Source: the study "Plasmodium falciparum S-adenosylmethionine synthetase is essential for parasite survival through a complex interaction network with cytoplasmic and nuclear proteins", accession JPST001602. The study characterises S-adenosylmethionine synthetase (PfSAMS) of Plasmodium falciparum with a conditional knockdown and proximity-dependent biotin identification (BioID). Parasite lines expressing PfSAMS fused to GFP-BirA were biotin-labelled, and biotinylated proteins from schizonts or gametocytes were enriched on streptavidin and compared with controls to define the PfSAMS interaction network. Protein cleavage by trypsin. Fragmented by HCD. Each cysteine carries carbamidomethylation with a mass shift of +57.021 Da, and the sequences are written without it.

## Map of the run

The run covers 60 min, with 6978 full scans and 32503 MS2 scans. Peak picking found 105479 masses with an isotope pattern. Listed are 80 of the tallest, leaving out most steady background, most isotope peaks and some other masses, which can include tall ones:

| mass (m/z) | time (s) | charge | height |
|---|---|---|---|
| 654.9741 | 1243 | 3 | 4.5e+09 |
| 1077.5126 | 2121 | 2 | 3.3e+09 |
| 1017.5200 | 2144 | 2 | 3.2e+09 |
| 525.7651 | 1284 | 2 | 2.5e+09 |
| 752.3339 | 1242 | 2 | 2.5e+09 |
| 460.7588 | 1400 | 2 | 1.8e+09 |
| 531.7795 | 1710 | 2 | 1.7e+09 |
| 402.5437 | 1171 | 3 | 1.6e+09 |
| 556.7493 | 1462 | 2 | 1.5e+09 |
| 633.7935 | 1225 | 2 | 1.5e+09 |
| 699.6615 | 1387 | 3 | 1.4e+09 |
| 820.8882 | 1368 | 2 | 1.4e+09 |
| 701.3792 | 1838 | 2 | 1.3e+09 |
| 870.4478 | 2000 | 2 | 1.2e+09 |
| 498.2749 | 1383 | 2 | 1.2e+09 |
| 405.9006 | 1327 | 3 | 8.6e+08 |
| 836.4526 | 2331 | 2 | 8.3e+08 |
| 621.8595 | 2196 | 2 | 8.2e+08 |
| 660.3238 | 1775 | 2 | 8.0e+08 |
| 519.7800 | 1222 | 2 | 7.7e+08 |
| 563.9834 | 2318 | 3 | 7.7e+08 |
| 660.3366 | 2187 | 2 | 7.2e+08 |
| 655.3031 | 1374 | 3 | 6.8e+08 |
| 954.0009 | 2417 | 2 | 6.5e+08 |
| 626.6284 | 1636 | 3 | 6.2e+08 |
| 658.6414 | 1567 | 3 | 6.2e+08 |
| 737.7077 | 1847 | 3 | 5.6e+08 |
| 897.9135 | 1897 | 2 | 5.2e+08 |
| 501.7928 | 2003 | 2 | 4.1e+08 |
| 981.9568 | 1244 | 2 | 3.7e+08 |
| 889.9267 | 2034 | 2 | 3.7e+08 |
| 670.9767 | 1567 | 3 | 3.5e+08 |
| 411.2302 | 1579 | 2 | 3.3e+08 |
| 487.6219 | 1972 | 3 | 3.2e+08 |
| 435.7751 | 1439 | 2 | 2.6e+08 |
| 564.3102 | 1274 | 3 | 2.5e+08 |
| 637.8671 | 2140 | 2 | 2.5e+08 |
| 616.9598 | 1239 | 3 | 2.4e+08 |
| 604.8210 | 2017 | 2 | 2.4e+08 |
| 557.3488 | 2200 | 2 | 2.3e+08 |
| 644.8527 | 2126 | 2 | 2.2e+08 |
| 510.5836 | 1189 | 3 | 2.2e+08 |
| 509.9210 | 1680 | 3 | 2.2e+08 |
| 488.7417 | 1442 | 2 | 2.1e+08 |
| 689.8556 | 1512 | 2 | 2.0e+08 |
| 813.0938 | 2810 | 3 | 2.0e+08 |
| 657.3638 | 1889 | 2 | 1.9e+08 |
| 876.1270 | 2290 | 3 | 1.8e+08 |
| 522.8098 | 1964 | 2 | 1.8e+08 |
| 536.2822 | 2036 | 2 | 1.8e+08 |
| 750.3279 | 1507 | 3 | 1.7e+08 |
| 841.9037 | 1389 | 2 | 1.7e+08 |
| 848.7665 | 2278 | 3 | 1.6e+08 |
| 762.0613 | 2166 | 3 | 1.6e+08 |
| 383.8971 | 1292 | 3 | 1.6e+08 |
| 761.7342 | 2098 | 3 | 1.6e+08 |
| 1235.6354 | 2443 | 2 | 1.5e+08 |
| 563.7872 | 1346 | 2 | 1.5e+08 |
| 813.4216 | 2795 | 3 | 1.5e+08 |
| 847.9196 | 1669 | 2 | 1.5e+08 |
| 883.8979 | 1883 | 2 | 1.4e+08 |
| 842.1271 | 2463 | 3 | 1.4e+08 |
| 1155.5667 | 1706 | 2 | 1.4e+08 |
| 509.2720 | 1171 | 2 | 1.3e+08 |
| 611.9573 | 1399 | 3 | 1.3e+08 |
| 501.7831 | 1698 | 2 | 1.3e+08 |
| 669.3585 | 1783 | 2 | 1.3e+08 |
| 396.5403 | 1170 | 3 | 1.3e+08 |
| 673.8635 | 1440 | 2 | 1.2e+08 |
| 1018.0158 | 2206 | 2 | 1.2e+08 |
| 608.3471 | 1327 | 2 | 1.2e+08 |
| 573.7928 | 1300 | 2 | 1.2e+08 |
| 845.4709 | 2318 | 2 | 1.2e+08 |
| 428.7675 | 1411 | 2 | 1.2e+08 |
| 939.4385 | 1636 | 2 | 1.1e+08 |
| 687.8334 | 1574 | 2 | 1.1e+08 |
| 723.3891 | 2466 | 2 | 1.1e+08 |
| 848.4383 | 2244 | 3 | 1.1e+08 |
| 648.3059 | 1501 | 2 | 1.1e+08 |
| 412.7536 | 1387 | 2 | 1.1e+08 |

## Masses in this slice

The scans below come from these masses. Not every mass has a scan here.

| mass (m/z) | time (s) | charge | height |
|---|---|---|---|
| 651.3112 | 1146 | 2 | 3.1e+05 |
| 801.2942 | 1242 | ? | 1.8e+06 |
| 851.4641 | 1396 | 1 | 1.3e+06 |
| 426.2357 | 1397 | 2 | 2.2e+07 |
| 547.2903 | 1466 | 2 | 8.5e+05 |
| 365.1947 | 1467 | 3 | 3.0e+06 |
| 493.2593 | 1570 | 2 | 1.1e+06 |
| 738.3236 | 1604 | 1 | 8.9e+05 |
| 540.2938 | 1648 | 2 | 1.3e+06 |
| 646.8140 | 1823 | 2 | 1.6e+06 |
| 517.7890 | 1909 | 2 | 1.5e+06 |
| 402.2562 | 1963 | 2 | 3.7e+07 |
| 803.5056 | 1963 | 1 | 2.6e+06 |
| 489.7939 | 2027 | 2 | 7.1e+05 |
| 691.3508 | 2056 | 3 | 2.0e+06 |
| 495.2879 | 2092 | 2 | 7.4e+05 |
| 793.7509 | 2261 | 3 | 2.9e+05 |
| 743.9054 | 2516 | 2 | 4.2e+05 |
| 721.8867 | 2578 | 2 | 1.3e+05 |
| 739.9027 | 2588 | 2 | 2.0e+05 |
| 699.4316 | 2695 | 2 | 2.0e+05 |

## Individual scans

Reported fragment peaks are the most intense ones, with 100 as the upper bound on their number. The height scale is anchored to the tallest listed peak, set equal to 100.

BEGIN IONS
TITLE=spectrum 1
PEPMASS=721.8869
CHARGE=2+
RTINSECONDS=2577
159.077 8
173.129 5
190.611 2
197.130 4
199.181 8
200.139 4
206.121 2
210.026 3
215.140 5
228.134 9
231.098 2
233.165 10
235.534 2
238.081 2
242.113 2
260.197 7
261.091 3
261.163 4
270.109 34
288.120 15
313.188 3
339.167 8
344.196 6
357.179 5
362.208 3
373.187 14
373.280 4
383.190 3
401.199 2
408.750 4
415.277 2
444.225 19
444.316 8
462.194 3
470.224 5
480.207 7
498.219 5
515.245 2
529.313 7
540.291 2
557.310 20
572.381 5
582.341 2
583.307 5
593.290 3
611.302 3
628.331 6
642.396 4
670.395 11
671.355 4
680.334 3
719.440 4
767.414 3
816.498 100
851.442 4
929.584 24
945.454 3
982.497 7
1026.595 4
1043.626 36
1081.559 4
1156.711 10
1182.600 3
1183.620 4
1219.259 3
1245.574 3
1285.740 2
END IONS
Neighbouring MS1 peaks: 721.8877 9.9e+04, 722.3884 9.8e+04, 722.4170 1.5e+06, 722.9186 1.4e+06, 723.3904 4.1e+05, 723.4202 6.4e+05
Peptide call: FLTVMESFLIDK - 0.40
Peaks accounted for: 851.44 y7+; 982.50 y8+; 1081.56 y9+; 1182.60 y10+; 261.16 b2+; 362.21 b3+; 344.20 b3-H2O+; 233.17 a2+
Apparently also in the isolation window: GTELNLPFQALLK [z=2] - 159.08 b2+; 260.20 y2+; 288.12 b3+; 373.28 y3+; 444.32 y4+; 515.25 b5+; 572.38 y5+; 628.33 b6+; 816.50 y7+; 929.58 y8+; 1043.63 y9+; 1156.71 y10+

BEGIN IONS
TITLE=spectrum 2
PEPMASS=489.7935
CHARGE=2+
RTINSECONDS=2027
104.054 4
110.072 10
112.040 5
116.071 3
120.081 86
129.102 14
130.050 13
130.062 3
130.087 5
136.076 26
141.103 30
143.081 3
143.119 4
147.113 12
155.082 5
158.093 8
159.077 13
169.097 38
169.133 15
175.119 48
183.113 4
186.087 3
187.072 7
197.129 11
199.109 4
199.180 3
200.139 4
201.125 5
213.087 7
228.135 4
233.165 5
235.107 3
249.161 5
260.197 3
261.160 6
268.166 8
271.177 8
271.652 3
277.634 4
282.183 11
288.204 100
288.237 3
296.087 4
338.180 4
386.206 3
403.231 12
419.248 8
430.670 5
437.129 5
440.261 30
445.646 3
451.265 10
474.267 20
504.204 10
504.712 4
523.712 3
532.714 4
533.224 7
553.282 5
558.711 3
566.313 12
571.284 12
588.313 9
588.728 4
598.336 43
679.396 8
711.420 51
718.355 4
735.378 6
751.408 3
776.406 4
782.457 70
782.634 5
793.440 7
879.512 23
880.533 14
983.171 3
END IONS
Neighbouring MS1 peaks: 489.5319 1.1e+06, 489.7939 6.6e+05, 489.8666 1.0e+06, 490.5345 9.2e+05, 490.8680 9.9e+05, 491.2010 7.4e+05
Peptide call: VPALFIYR - 0.99
Peaks accounted for: 175.12 y1+; 338.18 y2+; 451.27 y3+; 598.34 y4+; 711.42 y5+; 782.46 y6+; 879.51 y7+; 440.26 y7++; 197.13 b2+; 268.17 b3+; 158.09 y1-NH3+; 169.13 a2+; 141.10 PA-CO internal; 169.10 PA internal; 233.17 LF-CO internal; 261.16 LF internal; 282.18 PAL internal; 120.08 Imm-F; 136.08 Imm-Y

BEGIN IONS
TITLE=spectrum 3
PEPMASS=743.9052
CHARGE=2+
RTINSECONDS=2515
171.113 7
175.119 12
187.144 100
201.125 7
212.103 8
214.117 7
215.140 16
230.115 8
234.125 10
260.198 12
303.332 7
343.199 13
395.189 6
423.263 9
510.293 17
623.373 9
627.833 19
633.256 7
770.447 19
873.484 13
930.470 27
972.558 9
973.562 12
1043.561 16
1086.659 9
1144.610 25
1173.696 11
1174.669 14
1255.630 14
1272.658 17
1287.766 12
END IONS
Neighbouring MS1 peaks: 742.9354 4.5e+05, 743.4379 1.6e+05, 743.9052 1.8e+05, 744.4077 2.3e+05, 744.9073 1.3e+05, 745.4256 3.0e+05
Peptide call: TIQTLCFLSYLK - 0.99
Peaks accounted for: 260.20 y2+; 423.26 y3+; 510.29 y4+; 623.37 y5+; 770.45 y6+; 930.47 y7+; 1043.56 y8+; 1144.61 y9+; 1272.66 y10+; 215.14 b2+; 343.20 b3+; 1255.63 y10-NH3+; 627.83 y10-H2O++; 187.14 a2+; 201.13 LS internal; 212.10 QT-H2O internal; 230.12 QT internal

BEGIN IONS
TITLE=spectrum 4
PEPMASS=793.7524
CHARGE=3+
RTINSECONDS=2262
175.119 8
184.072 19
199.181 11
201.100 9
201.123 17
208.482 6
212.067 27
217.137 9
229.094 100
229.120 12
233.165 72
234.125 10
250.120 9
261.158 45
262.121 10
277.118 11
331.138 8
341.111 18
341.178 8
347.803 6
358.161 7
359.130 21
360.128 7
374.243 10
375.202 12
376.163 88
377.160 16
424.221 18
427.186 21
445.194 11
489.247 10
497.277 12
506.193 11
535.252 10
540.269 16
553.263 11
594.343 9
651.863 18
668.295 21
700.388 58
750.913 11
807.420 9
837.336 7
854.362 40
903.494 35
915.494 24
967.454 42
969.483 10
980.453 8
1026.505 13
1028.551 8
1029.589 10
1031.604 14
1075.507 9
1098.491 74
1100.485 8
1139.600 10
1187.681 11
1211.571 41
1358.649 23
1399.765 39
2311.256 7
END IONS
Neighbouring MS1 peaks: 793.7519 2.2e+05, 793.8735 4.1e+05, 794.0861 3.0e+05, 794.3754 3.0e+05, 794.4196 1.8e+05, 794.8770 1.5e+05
Peptide call: LFEDNFLTPN[Deamidated]GVKPTMSLINK - 0.90
Peaks accounted for: 374.24 y3+; 903.49 y8+; 1031.60 y9+; 1187.68 y11+; 594.34 y11++; 651.86 y12++; 1399.77 y13+; 700.39 y13++; 750.91 y14++; 261.16 b2+; 980.45 b8+; 233.17 a2+; 375.20 NFL internal; 497.28 PN[Deamidated]GVK internal; 506.19 FEDN internal

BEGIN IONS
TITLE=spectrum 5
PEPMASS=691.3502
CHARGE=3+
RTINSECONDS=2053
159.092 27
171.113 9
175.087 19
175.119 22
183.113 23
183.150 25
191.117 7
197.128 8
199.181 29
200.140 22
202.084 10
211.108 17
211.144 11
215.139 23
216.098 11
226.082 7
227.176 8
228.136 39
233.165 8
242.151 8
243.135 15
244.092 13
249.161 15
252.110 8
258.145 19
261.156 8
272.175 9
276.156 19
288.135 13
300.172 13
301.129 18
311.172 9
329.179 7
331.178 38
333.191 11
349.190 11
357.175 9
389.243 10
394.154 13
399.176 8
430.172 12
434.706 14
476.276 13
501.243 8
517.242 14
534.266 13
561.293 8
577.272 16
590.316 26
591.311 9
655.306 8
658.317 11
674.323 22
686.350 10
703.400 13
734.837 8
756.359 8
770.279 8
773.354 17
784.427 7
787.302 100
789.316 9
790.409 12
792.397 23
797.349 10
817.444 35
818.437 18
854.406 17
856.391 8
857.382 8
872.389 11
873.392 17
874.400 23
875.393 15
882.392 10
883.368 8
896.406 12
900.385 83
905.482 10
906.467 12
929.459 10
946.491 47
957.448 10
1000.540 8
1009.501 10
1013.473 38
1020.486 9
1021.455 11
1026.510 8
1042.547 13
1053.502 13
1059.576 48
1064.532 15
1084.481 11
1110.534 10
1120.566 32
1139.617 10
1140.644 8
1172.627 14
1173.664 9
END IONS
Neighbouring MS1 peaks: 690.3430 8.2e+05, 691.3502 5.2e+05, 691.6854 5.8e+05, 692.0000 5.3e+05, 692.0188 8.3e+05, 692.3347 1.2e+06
Peptide call: YHENENILLENLNSLEK - 0.99
Peaks accounted for: 276.16 y2+; 389.24 y3+; 476.28 y4+; 590.32 y5+; 703.40 y6+; 817.44 y7+; 946.49 y8+; 1059.58 y9+; 591.31 y15+++; 301.13 b2+; 430.17 b3+; 787.30 b6+; 394.15 b6++; 900.39 b7+; 1013.47 b8+; 258.15 y2-H2O+; 929.46 y8-NH3+; 1042.55 y9-NH3+; 770.28 b6-NH3+; 883.37 b7-NH3+; 872.39 a7+; 357.18 ENI internal

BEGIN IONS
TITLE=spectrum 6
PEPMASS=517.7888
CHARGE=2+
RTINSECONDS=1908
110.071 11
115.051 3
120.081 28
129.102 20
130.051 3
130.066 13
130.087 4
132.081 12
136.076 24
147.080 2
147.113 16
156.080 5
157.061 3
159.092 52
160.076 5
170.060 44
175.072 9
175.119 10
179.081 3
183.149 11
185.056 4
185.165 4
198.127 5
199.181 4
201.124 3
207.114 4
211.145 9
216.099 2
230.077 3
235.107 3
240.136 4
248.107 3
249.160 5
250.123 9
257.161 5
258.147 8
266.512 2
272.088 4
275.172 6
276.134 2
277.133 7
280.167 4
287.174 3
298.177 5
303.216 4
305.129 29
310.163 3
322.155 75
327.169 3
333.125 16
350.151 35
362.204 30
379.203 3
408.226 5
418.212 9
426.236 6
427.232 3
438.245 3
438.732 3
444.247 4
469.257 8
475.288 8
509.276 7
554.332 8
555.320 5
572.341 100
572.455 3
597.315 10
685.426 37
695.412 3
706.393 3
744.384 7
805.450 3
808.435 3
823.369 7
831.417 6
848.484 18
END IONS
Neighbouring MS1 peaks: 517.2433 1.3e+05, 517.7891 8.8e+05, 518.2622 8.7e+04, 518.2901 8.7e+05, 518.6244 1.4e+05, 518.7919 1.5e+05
Peptide call: WYIPLSQK - 0.99
Peaks accounted for: 147.11 y1+; 275.17 y2+; 362.20 y3+; 475.29 y4+; 572.34 y5+; 685.43 y6+; 848.48 y7+; 350.15 b2+; 129.10 y1-H2O+; 130.09 y1-NH3+; 257.16 y2-H2O+; 258.15 y2-NH3+; 554.33 y5-H2O+; 555.32 y5-NH3+; 322.16 a2+; 509.28 prec-NH3++; 183.15 IP-CO internal; 201.12 LS internal; 211.15 IP internal; 216.10 SQ internal; 280.17 PLS-H2O internal; 298.18 PLS internal; 426.24 PLSQ internal; 136.08 Imm-Y; 159.09 Imm-W

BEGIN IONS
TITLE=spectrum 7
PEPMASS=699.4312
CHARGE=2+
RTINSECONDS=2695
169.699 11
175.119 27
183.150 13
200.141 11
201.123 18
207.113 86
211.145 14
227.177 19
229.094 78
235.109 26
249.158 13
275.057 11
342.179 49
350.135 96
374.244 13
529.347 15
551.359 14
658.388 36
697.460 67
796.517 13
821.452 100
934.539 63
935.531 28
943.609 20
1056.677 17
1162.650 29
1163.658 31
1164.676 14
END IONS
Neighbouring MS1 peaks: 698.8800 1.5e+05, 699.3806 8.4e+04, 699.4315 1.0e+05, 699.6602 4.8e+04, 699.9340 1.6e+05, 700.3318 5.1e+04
Peptide call: NNLLFVPLINIK - 0.99
Peaks accounted for: 374.24 y3+; 697.46 y6+; 796.52 y7+; 943.61 y8+; 1056.68 y9+; 229.09 b2+; 342.18 b3+; 551.36 PLINI internal
Apparently also in the isolation window: SFDLLYELIQR [z=2] - 175.12 y1+; 235.11 b2+; 350.14 b3+; 529.35 y4+; 658.39 y5+; 821.45 y6+; 934.54 y7+; 1162.65 y9+

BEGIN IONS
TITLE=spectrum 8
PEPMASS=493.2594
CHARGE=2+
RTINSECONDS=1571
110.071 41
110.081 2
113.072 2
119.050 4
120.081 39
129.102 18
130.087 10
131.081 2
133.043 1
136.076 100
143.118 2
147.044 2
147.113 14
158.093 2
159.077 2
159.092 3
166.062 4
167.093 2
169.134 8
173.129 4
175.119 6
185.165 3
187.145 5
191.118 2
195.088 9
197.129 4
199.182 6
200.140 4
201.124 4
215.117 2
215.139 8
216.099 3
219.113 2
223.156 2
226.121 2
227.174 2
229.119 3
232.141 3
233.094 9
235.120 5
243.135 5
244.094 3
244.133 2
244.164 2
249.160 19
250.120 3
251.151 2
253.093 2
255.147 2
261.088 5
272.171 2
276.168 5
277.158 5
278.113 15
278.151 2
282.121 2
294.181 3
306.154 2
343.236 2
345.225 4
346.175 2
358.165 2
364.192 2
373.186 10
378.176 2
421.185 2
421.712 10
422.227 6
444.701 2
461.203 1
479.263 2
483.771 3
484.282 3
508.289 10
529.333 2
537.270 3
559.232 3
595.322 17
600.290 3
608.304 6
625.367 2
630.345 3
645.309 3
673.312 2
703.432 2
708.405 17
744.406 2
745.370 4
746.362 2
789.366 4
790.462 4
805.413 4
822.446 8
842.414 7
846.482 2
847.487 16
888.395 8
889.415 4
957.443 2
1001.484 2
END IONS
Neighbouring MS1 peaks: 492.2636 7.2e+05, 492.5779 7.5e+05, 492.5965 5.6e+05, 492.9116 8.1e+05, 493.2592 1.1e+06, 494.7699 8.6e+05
Peptide call: YNLSYLGR - 0.99
Peaks accounted for: 175.12 y1+; 232.14 y2+; 345.23 y3+; 508.29 y4+; 595.32 y5+; 708.41 y6+; 822.45 y7+; 278.11 b2+; 158.09 y1-NH3+; 215.12 y2-NH3+; 805.41 y7-NH3+; 261.09 b2-NH3+; 373.19 b3-H2O+; 461.20 b4-NH3+; 250.12 a2+; 136.08 Imm-Y
Apparently also in the isolation window: YLLEDPHADAGFK [z=3] - 147.11 y1+; 294.18 y2+; 537.27 y5+; 608.30 y6+; 842.41 y8+; 957.44 y9+

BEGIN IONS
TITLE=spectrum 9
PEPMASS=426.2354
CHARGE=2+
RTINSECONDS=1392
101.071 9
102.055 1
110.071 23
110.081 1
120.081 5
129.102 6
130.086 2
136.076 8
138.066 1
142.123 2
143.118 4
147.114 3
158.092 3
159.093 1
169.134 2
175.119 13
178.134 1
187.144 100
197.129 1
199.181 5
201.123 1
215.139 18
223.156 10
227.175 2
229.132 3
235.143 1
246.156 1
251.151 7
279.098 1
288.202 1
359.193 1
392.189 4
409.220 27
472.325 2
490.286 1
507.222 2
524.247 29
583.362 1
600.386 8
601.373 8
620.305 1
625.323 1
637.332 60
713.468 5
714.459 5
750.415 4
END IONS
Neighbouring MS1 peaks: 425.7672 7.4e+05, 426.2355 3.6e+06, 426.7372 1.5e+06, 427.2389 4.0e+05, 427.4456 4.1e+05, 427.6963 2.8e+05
Peptide call: TLIDYAR - 0.99
Peaks accounted for: 175.12 y1+; 246.16 y2+; 409.22 y3+; 524.25 y4+; 637.33 y5+; 750.42 y6+; 215.14 b2+; 158.09 y1-NH3+; 229.13 y2-NH3+; 507.22 y4-NH3+; 620.31 y5-NH3+; 197.13 b2-H2O+; 187.14 a2+; 199.18 LI-CO internal; 227.18 LI internal; 279.10 DY internal; 136.08 Imm-Y

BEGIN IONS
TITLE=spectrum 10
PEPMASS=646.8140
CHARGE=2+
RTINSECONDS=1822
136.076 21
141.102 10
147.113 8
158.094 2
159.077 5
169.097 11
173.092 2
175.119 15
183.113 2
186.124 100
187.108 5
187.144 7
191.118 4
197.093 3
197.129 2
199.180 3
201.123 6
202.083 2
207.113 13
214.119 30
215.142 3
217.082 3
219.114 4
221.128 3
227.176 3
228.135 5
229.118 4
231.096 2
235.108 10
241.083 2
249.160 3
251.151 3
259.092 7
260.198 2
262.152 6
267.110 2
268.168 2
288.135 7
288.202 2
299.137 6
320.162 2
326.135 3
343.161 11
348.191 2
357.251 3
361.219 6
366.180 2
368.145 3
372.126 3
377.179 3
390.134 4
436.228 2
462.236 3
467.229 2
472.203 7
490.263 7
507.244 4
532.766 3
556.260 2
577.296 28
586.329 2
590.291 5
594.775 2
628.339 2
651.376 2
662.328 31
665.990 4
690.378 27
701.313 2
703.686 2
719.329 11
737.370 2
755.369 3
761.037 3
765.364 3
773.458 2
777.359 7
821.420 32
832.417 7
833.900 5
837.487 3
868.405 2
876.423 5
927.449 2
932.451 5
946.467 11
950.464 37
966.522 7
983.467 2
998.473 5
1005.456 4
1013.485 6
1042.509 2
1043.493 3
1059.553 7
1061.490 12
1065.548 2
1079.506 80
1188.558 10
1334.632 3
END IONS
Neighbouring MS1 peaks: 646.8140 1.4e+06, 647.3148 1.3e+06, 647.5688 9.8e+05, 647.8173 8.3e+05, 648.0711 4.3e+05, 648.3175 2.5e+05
Peptide call: NVEEMLSEVSR - 0.99
Peaks accounted for: 175.12 y1+; 262.15 y2+; 361.22 y3+; 490.26 y4+; 577.30 y5+; 690.38 y6+; 821.42 y7+; 950.46 y8+; 1079.51 y9+; 214.12 b2+; 343.16 b3+; 472.20 b4+; 158.09 y1-NH3+; 932.45 y8-H2O+; 1061.49 y9-H2O+; 197.09 b2-NH3+; 326.14 b3-NH3+; 186.12 a2+; 169.10 VS-H2O internal; 183.11 LS-H2O internal; 187.11 VS internal; 201.12 LS internal; 217.08 SE internal; 229.12 VE internal; 231.10 EE-CO internal; 241.08 EE-H2O internal; 259.09 EE internal; 372.13 EEM-H2O internal; 390.13 EEM internal

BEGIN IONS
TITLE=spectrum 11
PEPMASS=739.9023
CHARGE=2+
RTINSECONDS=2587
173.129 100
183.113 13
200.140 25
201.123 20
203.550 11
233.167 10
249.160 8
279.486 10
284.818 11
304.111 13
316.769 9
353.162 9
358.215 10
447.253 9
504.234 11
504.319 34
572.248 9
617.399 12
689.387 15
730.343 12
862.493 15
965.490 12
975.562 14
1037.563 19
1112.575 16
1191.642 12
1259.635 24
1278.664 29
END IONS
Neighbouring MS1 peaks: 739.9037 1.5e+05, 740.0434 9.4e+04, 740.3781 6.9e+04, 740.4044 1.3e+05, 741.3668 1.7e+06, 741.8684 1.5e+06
Peptide call: SISDTLMNLPFIK - 0.99
Peaks accounted for: 504.32 y4+; 617.40 y5+; 862.49 y7+; 975.56 y8+; 1191.64 y10+; 1278.66 y11+; 201.12 b2+; 504.23 b5+; 183.11 b2-H2O+; 730.34 b7-H2O+; 173.13 a2+; 304.11 SDT internal; 358.22 LPF internal
Apparently also in the isolation window: QVLFDENIFFFEIEGDKK [z=3] - 447.25 y4+; 689.39 y6+; 965.49 y8+; 1259.64 y10+

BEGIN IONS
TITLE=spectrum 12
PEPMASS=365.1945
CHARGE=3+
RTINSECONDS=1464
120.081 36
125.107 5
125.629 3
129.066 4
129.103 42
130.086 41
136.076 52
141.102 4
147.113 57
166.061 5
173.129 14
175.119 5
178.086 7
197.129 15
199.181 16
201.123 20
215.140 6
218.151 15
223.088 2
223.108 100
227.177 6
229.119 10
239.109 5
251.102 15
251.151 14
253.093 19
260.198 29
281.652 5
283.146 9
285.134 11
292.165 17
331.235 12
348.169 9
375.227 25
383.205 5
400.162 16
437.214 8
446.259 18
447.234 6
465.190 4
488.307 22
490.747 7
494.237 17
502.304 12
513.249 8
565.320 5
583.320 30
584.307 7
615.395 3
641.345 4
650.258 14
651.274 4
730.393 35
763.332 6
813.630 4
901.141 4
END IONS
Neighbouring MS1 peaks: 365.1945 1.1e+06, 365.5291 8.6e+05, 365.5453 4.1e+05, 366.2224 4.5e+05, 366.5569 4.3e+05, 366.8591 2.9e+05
Peptide call: LSYFHDLAK - 0.99
Peaks accounted for: 147.11 y1+; 218.15 y2+; 331.24 y3+; 446.26 y4+; 583.32 y5+; 292.17 y5++; 730.39 y6+; 447.23 y7++; 490.75 y8++; 201.12 b2+; 129.10 y1-H2O+; 130.09 y1-NH3+; 173.13 a2+; 223.11 SY-CO internal; 229.12 DL internal; 251.10 SY internal; 253.09 HD internal; 285.13 FH internal; 400.16 FHD internal; 437.21 HDLA internal; 513.25 FHDL internal; 120.08 Imm-F; 136.08 Imm-Y

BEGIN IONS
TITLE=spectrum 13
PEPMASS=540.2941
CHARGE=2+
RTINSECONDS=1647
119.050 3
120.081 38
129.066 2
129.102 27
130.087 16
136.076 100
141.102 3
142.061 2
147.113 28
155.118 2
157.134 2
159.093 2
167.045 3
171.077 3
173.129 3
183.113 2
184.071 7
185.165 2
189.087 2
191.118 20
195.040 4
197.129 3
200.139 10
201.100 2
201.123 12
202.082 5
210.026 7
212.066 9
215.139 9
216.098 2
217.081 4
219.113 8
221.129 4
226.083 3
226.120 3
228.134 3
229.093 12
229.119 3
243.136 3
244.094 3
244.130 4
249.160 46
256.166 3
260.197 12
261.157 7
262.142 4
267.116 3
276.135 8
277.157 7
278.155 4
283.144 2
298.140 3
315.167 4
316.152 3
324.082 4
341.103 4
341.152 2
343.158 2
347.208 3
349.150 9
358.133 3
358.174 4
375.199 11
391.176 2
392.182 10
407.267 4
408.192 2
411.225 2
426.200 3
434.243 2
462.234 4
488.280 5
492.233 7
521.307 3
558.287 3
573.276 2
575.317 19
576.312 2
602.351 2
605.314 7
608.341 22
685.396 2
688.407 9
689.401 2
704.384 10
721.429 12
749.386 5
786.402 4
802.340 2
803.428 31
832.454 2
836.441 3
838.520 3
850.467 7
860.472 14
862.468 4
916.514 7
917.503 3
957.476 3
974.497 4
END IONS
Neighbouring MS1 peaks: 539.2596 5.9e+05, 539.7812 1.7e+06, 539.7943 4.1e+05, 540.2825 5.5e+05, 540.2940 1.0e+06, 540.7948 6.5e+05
Peptide call: YLDISLNNK - 0.99
Peaks accounted for: 147.11 y1+; 261.16 y2+; 375.20 y3+; 488.28 y4+; 575.32 y5+; 688.41 y6+; 803.43 y7+; 916.51 y8+; 277.16 b2+; 392.18 b3+; 129.10 y1-H2O+; 130.09 y1-NH3+; 244.13 y2-NH3+; 358.17 y3-NH3+; 558.29 y5-NH3+; 786.40 y7-NH3+; 249.16 a2+; 173.13 IS-CO internal; 183.11 IS-H2O internal; 200.14 LN-CO internal; 201.10 NN-CO internal; 201.12 IS internal; 228.13 LN internal; 229.09 NN internal; 229.12 LD internal; 298.14 DIS-H2O internal; 315.17 SLN internal; 316.15 DIS internal; 136.08 Imm-Y

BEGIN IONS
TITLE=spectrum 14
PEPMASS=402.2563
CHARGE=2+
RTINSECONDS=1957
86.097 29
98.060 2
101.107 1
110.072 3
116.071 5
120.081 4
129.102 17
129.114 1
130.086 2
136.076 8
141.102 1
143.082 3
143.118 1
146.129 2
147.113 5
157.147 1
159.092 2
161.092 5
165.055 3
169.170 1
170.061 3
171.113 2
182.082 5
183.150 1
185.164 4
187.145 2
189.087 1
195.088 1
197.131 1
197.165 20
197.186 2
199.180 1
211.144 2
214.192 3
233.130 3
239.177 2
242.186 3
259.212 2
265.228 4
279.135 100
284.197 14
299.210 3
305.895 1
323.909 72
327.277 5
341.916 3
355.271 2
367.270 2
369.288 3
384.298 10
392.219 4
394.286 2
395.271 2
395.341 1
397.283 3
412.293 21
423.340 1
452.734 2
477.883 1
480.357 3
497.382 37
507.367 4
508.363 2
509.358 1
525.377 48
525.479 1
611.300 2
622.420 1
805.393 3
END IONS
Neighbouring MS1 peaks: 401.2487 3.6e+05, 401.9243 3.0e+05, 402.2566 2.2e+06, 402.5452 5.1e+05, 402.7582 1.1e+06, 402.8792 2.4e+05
Peptide call: KLGILPY - 0.95
Peaks accounted for: 182.08 y1+; 279.14 y2+; 392.22 y3+; 242.19 b2+; 299.21 b3+; 412.29 b4+; 525.38 b5+; 394.29 b4-H2O+; 395.27 b4-NH3+; 507.37 b5-H2O+; 101.11 a1+; 214.19 a2+; 384.30 a4+; 497.38 a5+; 143.12 LG-CO internal; 171.11 LG internal; 183.15 LP-CO internal; 211.14 LP internal; 284.20 LGI internal; 397.28 LGIL internal; 86.10 Imm-L/I; 136.08 Imm-Y

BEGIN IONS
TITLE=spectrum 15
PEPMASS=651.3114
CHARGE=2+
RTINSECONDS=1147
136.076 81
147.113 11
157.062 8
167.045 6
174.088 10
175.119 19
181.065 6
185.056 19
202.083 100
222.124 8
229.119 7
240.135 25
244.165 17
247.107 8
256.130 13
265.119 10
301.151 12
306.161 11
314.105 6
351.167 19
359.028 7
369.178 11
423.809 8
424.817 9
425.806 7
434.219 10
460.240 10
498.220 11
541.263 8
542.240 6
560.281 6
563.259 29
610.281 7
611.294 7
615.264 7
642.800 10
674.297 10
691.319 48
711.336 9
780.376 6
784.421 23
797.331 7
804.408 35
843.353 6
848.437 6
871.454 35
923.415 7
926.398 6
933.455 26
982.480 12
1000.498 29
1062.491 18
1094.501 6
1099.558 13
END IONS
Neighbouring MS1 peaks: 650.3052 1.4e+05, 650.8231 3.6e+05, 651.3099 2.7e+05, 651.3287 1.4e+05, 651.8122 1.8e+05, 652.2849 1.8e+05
Peptide call: [Gln->pyro-Glu]-QKEELQEQMR - 0.99
Peaks accounted for: 175.12 y1+; 306.16 y2+; 434.22 y3+; 563.26 y4+; 691.32 y5+; 804.41 y6+; 933.46 y7+; 1062.49 y8+; 240.14 b2+; 369.18 b3+; 498.22 b4+; 674.30 y5-NH3+; 222.12 b2-H2O+; 351.17 b3-H2O+; 642.80 prec-NH3++
Apparently also in the isolation window: SNVESPNISEPK [z=2] - 147.11 y1+; 202.08 b2+; 244.17 y2+; 301.15 b3+; 460.24 y4+; 784.42 y7+; 871.45 y8+; 1000.50 y9+

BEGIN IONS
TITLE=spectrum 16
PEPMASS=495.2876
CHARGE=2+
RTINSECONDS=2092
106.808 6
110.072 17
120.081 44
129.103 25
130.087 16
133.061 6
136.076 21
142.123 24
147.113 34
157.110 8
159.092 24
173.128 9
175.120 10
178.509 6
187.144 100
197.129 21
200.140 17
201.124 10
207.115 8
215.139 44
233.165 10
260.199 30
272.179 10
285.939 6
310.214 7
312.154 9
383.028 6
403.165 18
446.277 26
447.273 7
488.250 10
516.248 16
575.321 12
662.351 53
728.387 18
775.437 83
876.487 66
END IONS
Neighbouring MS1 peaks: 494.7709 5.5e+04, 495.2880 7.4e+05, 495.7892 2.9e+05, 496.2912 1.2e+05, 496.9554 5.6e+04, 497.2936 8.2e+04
Peptide call: ITLSEWLK - 0.99
Peaks accounted for: 147.11 y1+; 260.20 y2+; 446.28 y3+; 575.32 y4+; 662.35 y5+; 775.44 y6+; 876.49 y7+; 215.14 b2+; 129.10 y1-H2O+; 130.09 y1-NH3+; 197.13 b2-H2O+; 310.21 b3-H2O+; 187.14 a2+; 173.13 LS-CO internal; 201.12 LS internal; 403.17 SEW internal; 516.25 LSEW internal; 159.09 Imm-W

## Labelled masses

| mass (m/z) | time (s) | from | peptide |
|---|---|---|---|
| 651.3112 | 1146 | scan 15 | [Gln->pyro-Glu]-QKEELQEQMR |
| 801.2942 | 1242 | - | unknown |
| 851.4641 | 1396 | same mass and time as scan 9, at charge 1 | TLIDYAR |
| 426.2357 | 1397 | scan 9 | TLIDYAR |
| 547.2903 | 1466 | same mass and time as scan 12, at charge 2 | LSYFHDLAK |
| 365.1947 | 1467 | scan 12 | LSYFHDLAK |
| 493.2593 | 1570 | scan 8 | YNLSYLGR |
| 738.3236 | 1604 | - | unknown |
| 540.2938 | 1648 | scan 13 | YLDISLNNK |
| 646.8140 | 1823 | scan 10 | NVEEMLSEVSR |
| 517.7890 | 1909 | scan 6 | WYIPLSQK |
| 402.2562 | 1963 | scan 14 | KLGILPY |
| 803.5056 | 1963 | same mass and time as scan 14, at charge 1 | KLGILPY |
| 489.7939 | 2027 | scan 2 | VPALFIYR |
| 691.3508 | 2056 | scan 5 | YHENENILLENLNSLEK |
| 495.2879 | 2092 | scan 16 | ITLSEWLK |
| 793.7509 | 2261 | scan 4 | LFEDNFLTPN[Deamidated]GVKPTMSLINK |
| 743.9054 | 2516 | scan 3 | TIQTLCFLSYLK |
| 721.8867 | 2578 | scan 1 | FLTVMESFLIDK (only a guess) |
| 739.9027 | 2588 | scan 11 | SISDTLMNLPFIK |
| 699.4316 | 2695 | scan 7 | NNLLFVPLINIK |